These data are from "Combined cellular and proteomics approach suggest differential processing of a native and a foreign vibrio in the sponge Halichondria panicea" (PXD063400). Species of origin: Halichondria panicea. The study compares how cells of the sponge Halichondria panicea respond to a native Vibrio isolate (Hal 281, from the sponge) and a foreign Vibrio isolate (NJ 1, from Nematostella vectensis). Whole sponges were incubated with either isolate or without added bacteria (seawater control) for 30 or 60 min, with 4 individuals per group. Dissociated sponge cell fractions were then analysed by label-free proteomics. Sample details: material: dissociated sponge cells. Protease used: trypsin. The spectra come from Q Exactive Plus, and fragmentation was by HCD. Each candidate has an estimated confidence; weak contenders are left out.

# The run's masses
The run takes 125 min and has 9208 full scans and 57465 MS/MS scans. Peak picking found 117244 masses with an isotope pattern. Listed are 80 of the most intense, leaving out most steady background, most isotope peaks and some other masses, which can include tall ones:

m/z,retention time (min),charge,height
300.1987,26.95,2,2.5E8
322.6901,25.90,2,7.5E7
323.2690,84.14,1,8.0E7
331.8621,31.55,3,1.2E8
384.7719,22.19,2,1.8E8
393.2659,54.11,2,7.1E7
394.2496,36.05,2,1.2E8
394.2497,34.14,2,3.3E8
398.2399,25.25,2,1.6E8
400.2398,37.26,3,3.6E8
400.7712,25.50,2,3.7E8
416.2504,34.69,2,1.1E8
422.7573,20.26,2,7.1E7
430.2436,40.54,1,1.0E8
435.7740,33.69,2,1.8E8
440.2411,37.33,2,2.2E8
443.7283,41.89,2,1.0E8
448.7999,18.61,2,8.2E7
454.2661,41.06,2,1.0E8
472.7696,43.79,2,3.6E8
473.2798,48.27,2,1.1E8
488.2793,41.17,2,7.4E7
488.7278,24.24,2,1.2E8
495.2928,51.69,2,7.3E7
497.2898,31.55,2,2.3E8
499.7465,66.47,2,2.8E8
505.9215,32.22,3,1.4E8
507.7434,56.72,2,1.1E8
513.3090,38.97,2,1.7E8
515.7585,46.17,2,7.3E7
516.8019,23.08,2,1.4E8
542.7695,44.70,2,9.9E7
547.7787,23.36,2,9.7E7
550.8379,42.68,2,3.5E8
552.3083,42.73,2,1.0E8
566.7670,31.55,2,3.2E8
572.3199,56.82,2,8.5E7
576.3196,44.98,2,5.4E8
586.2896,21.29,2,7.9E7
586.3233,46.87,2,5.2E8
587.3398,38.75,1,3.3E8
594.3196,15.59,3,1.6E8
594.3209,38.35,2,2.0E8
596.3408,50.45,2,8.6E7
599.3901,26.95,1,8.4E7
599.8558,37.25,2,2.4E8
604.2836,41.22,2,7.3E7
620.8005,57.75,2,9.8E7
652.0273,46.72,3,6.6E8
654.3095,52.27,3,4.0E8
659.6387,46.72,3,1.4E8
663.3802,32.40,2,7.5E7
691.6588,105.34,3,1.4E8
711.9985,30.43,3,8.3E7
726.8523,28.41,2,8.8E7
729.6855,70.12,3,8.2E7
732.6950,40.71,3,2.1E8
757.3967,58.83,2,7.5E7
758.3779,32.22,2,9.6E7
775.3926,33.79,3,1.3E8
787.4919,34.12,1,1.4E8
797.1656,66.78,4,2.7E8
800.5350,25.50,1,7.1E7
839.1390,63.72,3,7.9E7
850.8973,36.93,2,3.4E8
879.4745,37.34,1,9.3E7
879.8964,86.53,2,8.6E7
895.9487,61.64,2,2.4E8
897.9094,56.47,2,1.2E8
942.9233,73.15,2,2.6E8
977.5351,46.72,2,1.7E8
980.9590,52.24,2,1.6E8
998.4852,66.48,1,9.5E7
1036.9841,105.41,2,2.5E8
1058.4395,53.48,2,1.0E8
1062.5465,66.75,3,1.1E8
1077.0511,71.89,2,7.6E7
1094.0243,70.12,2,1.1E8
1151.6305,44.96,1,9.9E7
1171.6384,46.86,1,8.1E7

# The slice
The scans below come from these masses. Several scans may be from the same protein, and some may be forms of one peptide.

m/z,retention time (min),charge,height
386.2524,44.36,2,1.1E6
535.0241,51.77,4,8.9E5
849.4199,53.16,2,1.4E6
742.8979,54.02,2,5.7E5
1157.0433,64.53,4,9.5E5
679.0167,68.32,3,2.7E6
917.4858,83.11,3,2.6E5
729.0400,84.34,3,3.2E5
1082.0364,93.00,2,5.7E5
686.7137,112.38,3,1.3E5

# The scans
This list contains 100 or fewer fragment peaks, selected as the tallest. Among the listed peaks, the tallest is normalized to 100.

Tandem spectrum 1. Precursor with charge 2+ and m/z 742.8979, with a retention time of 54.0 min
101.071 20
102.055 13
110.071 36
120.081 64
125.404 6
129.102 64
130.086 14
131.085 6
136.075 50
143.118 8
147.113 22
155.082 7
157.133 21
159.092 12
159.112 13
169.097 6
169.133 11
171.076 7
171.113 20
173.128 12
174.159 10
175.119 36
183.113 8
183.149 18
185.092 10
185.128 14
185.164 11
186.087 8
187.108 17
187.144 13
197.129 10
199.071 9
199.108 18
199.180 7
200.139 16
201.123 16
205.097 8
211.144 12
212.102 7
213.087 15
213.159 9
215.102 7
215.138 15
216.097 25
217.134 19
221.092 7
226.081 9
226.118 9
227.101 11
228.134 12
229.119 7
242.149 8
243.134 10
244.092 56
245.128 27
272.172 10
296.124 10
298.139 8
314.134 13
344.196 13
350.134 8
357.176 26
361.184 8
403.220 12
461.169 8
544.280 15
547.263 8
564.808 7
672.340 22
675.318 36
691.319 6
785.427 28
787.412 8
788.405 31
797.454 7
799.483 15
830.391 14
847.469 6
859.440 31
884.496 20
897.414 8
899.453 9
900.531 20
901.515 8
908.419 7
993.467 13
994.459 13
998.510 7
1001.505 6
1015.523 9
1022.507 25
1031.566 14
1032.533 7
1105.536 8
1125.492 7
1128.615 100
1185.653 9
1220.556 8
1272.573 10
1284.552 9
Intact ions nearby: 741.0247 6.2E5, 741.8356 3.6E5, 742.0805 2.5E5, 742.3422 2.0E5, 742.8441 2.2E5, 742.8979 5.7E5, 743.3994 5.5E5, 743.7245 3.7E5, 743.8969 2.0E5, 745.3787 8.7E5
Peak identities:
m/z 175.119: y1
m/z 272.172: y2
m/z 544.280: y5
m/z 672.340: y6
m/z 785.427: y7
m/z 884.496: y8
m/z 1031.566: y9
m/z 1128.615: y10
m/z 564.808: y10²⁺
m/z 244.092: b2
m/z 357.176: b3
m/z 226.081: b2-H2O
m/z 216.097: a2
m/z 344.196: int(PFV)
m/z 101.071: imm(Q)
m/z 102.055: imm(E)
m/z 120.081: imm(F)
Likeliest peptide: NELPFVIQGQSPR - 99%

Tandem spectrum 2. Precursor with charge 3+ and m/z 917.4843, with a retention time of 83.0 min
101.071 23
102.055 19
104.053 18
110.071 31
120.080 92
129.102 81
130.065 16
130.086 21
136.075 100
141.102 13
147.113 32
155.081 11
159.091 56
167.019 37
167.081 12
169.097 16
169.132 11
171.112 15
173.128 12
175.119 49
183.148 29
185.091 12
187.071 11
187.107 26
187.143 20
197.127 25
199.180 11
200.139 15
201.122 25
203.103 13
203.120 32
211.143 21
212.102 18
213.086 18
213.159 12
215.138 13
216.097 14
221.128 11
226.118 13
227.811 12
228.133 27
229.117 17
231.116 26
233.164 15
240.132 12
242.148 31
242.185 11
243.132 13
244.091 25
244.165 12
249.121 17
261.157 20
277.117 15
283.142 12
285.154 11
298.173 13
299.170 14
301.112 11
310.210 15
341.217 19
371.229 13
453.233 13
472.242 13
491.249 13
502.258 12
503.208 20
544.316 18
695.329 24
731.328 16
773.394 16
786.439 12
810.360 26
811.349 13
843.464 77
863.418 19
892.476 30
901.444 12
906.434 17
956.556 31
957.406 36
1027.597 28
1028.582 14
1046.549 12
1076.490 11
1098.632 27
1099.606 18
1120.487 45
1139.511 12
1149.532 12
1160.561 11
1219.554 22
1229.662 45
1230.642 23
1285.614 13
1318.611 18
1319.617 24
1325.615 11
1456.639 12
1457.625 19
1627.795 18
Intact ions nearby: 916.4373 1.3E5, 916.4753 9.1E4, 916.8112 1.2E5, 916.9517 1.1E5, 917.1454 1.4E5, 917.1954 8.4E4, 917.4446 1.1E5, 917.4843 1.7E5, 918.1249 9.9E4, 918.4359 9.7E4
Peak identities:
m/z 175.119: y1
m/z 544.316: y5
m/z 786.439: y7
m/z 843.464: y8
m/z 956.556: y9
m/z 1027.597: y10
m/z 1098.632: y11
m/z 1229.662: y12
m/z 242.185: b2
m/z 371.229: b3
m/z 695.329: b13-NH3²⁺
m/z 101.071: imm(Q)
m/z 102.055: imm(E)
m/z 104.053: imm(M)
Likeliest peptide: LKEPDPNPSVTNNIMAAIGELAQVAR picked at isotope +2 - 65%; alternatively LKEPDPNPSVTN[Deamidated]NIMAAIGELAQVAR picked at isotope +1 - 10%; alternatively LKEPDPNPSVTNN[Deamidated]IMAAIGELAQVAR picked at isotope +1 - 5%; alternatively other - 20%
The 1 Da shift has two readings: isotope or deamidation.

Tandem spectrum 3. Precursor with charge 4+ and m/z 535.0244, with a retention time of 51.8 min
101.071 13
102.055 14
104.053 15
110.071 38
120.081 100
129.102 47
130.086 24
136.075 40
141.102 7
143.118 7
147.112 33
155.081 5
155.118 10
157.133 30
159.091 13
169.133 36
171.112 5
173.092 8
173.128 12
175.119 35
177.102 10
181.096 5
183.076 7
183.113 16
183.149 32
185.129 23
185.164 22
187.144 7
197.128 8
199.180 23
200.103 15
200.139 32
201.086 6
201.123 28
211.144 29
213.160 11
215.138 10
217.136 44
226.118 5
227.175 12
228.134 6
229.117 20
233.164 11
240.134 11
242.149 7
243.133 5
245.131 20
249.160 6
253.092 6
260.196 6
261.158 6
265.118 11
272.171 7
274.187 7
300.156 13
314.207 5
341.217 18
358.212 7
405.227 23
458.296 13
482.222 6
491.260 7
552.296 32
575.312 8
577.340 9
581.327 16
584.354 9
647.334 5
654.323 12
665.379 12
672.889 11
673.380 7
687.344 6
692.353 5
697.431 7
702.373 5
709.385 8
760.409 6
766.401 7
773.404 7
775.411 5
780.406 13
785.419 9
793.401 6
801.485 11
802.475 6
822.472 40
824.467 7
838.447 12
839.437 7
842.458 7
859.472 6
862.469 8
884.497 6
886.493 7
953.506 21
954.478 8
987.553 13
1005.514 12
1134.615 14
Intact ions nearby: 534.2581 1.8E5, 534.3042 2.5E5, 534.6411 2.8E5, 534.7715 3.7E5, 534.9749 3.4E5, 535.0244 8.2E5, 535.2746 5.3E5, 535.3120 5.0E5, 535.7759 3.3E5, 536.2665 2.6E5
Peak identities:
m/z 175.119: y1
m/z 274.187: y2
m/z 405.227: y3
m/z 552.296: y4
m/z 665.379: y5
m/z 780.406: y6
m/z 1005.514: y8
m/z 228.134: b2
m/z 200.139: a2
m/z 101.071: imm(Q)
m/z 102.055: imm(E)
m/z 104.053: imm(M)
m/z 110.071: imm(H)
m/z 120.081: imm(F)
m/z 136.075: imm(Y)
Likeliest peptide: NLAQFYHKEPQDLFMVR picked at isotope +1 - 55%; alternatively N[Deamidated]LAQFYHKEPQDLFMVR - 45%
The 1 Da shift has two readings: isotope or deamidation.

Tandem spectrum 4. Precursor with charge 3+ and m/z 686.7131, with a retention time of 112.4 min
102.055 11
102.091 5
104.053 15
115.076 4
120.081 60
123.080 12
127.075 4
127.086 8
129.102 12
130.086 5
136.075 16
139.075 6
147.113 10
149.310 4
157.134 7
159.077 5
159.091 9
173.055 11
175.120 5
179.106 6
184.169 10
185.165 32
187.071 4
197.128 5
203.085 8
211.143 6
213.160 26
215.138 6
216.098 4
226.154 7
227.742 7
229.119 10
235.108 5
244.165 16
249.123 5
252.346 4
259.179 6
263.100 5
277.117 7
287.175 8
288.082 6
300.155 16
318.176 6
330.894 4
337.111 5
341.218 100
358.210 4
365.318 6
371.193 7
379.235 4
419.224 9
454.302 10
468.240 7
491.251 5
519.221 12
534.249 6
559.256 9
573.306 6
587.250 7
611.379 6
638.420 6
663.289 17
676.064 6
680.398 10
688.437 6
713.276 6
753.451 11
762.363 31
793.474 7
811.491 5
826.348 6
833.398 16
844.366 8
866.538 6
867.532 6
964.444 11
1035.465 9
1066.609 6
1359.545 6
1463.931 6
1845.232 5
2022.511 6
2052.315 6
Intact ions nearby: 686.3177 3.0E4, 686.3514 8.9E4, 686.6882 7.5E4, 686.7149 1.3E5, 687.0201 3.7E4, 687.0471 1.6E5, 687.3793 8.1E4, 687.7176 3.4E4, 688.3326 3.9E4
Peak identities:
m/z 147.113: y1
m/z 318.176: y3
m/z 419.224: y4
m/z 534.249: y5
m/z 663.289: y6
m/z 762.363: y7
m/z 833.398: y8
m/z 964.444: y9
m/z 1035.465: y10
m/z 213.160: b2
m/z 611.379: b6
m/z 811.491: b8
m/z 129.102: y1-H2O
m/z 130.086: y1-NH3
m/z 793.474: b8-H2O
m/z 185.165: a2
m/z 300.155: int(LAD)
m/z 102.055: imm(E)
m/z 104.053: imm(M)
Likeliest peptide: LVLADVLSVLAMAVEDTGNK - 99%

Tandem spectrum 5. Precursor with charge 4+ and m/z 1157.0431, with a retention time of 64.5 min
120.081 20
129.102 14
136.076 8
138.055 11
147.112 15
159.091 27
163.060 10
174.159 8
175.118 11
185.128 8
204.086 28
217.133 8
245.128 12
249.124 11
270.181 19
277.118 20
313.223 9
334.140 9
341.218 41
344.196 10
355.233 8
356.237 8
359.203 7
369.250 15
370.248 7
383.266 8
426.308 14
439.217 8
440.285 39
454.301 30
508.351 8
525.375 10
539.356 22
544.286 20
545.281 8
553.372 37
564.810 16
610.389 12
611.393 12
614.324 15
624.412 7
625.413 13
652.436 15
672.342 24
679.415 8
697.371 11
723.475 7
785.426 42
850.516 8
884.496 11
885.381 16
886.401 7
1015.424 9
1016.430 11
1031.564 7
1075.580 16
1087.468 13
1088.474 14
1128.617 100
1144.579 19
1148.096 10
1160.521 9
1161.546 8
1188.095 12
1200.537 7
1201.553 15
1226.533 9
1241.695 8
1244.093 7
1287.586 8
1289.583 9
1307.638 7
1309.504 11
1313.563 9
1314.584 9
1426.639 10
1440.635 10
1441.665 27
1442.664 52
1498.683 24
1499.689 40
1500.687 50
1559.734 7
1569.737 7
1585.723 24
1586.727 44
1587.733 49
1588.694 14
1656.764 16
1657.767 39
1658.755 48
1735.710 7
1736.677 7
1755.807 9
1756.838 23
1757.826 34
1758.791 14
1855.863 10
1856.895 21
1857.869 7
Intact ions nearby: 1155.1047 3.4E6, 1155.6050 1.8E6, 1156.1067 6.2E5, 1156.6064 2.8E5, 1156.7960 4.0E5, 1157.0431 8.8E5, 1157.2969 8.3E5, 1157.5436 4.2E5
Peak identities:
m/z 175.118: y1
m/z 359.203: y3
m/z 544.286: y5
m/z 672.342: y6
m/z 785.426: y7
m/z 884.496: y8
m/z 1031.564: y9
m/z 1128.617: y10
m/z 564.810: y10²⁺
m/z 1241.695: y11
m/z 1144.579: y20²⁺
m/z 1188.095: y21²⁺
m/z 277.118: b2
m/z 334.140: b3
m/z 1309.504: b11
m/z 1735.710: b15
m/z 1307.638: y23-NH3²⁺
m/z 249.124: a2
m/z 341.218: int(VIQ)
m/z 344.196: int(PFV)
m/z 120.081: imm(F)
m/z 136.076: imm(Y)
m/z 159.091: imm(W)
Likeliest peptide: FEGWTEDSGHYPSLEWAQQSPPAHHTYNELPFVIQGQSPR picked at isotope +2 - 85%; alternatively other - 15%

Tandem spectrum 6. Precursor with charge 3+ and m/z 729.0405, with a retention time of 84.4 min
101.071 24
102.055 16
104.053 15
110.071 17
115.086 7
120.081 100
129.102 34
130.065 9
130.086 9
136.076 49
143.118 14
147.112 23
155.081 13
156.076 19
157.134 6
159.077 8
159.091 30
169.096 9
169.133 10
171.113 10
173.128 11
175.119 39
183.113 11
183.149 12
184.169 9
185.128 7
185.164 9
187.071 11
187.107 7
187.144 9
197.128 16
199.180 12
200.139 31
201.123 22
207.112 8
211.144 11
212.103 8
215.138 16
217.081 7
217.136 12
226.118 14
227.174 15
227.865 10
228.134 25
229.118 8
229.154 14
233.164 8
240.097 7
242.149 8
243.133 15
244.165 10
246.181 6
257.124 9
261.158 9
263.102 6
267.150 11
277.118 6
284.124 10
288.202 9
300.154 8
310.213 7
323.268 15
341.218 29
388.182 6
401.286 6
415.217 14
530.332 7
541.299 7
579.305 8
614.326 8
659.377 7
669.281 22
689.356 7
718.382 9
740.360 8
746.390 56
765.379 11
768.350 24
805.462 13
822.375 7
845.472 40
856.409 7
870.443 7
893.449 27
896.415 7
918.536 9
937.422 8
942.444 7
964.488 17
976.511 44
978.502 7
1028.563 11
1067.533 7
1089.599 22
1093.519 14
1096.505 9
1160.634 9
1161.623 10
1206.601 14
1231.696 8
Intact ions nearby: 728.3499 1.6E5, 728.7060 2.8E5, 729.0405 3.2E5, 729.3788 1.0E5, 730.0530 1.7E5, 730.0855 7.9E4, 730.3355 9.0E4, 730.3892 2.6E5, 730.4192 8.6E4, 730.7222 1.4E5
Peak identities:
m/z 175.119: y1
m/z 288.202: y2
m/z 401.286: y3
m/z 530.332: y4
m/z 659.377: y5
m/z 845.472: y7
m/z 976.511: y8
m/z 1089.599: y9
m/z 1160.634: y10
m/z 669.281: b6
m/z 768.350: b7
m/z 896.415: b8
m/z 102.055: a1
m/z 740.360: a7
m/z 341.218: int(LVQ)
m/z 415.217: int(SDLV)
m/z 101.071: imm(Q)
m/z 104.053: imm(M)
m/z 110.071: imm(H)
Likeliest peptide: EHSSDLVQQAIMVSEELIR picked at isotope +1 - 98%

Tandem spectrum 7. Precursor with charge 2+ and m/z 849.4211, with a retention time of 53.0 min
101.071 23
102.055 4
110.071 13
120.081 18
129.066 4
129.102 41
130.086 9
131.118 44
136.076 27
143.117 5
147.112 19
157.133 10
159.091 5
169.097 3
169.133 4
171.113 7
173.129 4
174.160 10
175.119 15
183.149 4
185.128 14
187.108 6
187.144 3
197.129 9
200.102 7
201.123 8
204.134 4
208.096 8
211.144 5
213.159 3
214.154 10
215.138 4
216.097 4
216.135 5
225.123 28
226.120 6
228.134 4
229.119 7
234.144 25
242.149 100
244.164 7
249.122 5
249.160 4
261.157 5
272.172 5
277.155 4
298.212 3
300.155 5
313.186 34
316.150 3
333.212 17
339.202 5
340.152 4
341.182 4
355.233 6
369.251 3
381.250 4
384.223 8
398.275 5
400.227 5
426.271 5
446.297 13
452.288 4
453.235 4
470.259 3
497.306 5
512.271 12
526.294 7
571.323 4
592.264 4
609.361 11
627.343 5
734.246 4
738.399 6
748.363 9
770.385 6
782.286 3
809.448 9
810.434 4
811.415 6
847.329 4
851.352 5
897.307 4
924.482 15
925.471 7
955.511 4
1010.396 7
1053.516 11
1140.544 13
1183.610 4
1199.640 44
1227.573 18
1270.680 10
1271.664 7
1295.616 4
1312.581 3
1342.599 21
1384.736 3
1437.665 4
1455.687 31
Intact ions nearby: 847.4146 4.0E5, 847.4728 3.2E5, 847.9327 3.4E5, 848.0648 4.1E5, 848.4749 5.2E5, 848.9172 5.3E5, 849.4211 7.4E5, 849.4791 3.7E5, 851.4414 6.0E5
Peak identities:
m/z 147.112: y1
m/z 234.144: y2
m/z 333.212: y3
m/z 446.297: y4
m/z 609.361: y5
m/z 738.399: y6
m/z 809.448: y7
m/z 1053.516: y9
m/z 1140.544: y10
m/z 1227.573: y11
m/z 1342.599: y12
m/z 1455.687: y13
m/z 242.149: b2
m/z 355.233: b3
m/z 470.259: b4
m/z 129.102: y1-H2O
m/z 130.086: y1-NH3
m/z 216.135: y2-H2O
m/z 1437.665: y13-H2O
m/z 225.123: b2-NH3
m/z 453.235: b4-NH3
m/z 214.154: a2
m/z 169.097: int(VS-H2O)
m/z 187.108: int(VS)
m/z 201.123: int(LD-CO)
m/z 213.159: int(IV)
m/z 229.119: int(LD)
m/z 249.160: int(YI-CO)
m/z 277.155: int(YI)
m/z 316.150: int(LDS)
m/z 101.071: imm(Q)
m/z 102.055: imm(E)
m/z 136.076: imm(Y)
Likeliest peptide: LQLDSSEDAEYIVSK picked at isotope +1 - 99%

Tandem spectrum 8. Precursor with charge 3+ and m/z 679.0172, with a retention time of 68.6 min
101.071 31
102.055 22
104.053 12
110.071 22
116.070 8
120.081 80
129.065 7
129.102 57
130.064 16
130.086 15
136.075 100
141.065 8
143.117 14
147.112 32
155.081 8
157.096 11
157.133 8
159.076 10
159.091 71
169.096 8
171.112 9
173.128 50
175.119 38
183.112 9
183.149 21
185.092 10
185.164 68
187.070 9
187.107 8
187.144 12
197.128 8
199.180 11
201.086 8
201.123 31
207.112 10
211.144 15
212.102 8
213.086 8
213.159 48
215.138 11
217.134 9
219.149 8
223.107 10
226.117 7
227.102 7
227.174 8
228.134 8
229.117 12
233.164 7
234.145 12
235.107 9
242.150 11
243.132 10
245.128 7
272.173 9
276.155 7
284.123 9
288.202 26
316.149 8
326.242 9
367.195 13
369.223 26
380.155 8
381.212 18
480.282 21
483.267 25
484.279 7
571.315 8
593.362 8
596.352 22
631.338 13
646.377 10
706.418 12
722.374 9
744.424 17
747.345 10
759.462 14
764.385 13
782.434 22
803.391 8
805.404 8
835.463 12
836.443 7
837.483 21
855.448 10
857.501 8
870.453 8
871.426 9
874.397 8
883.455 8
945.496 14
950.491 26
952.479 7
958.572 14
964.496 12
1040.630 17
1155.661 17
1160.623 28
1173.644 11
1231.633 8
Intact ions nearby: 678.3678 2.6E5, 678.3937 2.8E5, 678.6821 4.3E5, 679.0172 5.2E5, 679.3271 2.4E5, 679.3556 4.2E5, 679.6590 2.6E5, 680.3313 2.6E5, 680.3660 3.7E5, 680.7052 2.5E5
Peak identities:
m/z 147.112: y1
m/z 367.195: y3
m/z 480.282: y4
m/z 722.374: y6
m/z 950.491: y8
m/z 1160.623: y10
m/z 129.065: b2
m/z 874.397: b10
m/z 129.102: y1-H2O
m/z 130.086: y1-NH3
m/z 101.071: a2
m/z 104.053: imm(M)
m/z 136.075: imm(Y)
Likeliest peptide: AGGSAASMLQPLLDNQIGYK picked at isotope +1 - 75%; alternatively other - 25%

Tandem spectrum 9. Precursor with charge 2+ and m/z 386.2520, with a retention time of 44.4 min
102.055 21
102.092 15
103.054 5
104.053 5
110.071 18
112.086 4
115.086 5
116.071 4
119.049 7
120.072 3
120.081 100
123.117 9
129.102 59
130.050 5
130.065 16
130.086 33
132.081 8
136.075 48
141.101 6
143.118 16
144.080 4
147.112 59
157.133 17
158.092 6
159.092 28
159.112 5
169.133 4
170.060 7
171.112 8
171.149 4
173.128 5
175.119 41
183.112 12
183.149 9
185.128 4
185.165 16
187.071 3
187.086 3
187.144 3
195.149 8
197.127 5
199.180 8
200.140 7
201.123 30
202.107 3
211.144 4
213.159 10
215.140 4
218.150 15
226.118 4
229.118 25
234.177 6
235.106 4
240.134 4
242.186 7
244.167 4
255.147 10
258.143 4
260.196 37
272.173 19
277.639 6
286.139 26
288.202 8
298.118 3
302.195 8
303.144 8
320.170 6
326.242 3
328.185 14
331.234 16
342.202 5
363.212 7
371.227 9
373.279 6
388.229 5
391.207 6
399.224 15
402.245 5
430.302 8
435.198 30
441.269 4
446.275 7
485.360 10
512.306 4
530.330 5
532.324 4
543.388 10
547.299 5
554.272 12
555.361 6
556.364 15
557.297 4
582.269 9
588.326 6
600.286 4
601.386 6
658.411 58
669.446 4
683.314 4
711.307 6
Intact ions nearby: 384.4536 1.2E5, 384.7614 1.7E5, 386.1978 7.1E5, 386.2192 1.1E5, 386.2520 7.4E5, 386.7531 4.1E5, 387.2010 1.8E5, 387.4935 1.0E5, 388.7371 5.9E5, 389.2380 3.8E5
Peak identities:
m/z 147.112: y1
m/z 260.196: y2
m/z 373.279: y3
m/z 601.386: y5
m/z 658.411: y6
m/z 171.112: b2
m/z 399.224: b4
m/z 512.306: b5
m/z 129.102: y1-H2O
m/z 130.086: y1-NH3
m/z 143.118: a2
m/z 242.186: a3
m/z 371.227: a4
m/z 286.139: int(GVE)
m/z 342.202: int(VEL)
m/z 102.055: imm(E)
Likeliest peptide: LGVELLK - 95%

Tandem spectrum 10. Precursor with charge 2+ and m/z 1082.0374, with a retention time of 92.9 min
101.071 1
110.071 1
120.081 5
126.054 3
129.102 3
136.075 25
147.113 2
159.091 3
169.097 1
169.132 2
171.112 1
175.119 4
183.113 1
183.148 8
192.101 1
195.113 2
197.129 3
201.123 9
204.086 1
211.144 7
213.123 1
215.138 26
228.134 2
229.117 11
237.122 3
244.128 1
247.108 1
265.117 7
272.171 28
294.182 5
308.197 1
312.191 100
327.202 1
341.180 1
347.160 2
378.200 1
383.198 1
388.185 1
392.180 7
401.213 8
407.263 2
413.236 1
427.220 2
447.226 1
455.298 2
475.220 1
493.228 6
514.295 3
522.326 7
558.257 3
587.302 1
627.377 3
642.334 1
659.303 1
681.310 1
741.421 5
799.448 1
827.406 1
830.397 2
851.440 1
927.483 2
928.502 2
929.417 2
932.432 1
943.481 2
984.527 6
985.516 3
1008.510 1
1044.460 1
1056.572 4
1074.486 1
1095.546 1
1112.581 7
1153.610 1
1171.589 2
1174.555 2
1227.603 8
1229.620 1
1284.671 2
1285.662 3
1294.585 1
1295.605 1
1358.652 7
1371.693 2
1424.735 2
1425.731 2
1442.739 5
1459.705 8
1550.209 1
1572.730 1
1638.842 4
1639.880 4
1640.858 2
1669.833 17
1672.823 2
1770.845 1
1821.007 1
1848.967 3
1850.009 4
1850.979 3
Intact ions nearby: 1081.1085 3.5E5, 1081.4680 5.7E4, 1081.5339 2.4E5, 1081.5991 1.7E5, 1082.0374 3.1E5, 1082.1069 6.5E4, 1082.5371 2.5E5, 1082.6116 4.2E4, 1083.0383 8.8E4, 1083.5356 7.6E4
Peak identities:
m/z 175.119: y1
m/z 272.171: y2
m/z 401.213: y3
m/z 514.295: y4
m/z 627.377: y5
m/z 741.421: y6
m/z 984.527: y8
m/z 1112.581: y9
m/z 1227.603: y10
m/z 1358.652: y11
m/z 1459.705: y12
m/z 1669.833: y14
m/z 229.117: b2
m/z 392.180: b3
m/z 493.228: b4
m/z 383.198: y3-H2O
m/z 1095.546: y9-NH3
m/z 475.220: b4-H2O
m/z 201.123: a2
m/z 294.182: int(TPL-H2O)
m/z 312.191: int(TPL)
m/z 378.200: int(LYT)
m/z 413.236: int(TPLT)
m/z 558.257: int(PLTMD)
m/z 101.071: imm(Q)
m/z 136.075: imm(Y)
m/z 159.091: imm(W)
Likeliest peptide: DLYTPLTMDQGWNLLEPR picked at isotope +1 - 99%

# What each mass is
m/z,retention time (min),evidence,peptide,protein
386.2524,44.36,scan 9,LGVELLK,Serine/threonine-protein kinase TOR (A0A6C0SLH3)
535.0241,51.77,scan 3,NLAQFYHKEPQDLFMVR picked at isotope +1 (uncertain),26S proteasome non-ATPase regulatory subunit 2 (A0A3Q8QF83)
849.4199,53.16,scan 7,LQLDSSEDAEYIVSK picked at isotope +1,26S proteasome non-ATPase regulatory subunit 3 (A0A3S8NV38)
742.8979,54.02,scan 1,NELPFVIQGQSPR,cox1
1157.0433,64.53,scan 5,FEGWTEDSGHYPSLEWAQQSPPAHHTYNELPFVIQGQSPR picked at isotope +2,cox1
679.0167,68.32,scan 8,AGGSAASMLQPLLDNQIGYK picked at isotope +1 (uncertain),"Proteasome subunit beta (A0A3Q8QF26), if the peptide is right"
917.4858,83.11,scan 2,LKEPDPNPSVTNNIMAAIGELAQVAR picked at isotope +2 (uncertain),Serine/threonine-protein kinase TOR (A0A6C0SLH3)
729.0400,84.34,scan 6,EHSSDLVQQAIMVSEELIR picked at isotope +1,Serine/threonine-protein kinase TOR (A0A6C0SLH3)
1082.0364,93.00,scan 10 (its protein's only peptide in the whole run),DLYTPLTMDQGWNLLEPR picked at isotope +1,Proteasome assembly chaperone 2 (A0A3S5HGR9) (rests on one peptide)
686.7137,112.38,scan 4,LVLADVLSVLAMAVEDTGNK,26S proteasome non-ATPase regulatory subunit 2 (A0A3Q8QF83)

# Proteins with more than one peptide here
- Scans 1 and 5: 2 peptides of Cytochrome c oxidase subunit 1 (cox1, A0A3G5AW29, Halichondria panicea). These scans cover residues 484-523 of its 524 residues.
- Scans 2, 6 and 9: 3 peptides of Serine/threonine-protein kinase TOR (A0A6C0SLH3, Halichondria panicea). These scans cover residues 769-794, 1267-1273 and 1950-1968 of its 2478 residues.
- Scans 3 and 4: 2 peptides of 26S proteasome non-ATPase regulatory subunit 2 (A0A3Q8QF83, Halichondria panicea). These scans cover residues 238-257 and 887-903 of its 1048 residues.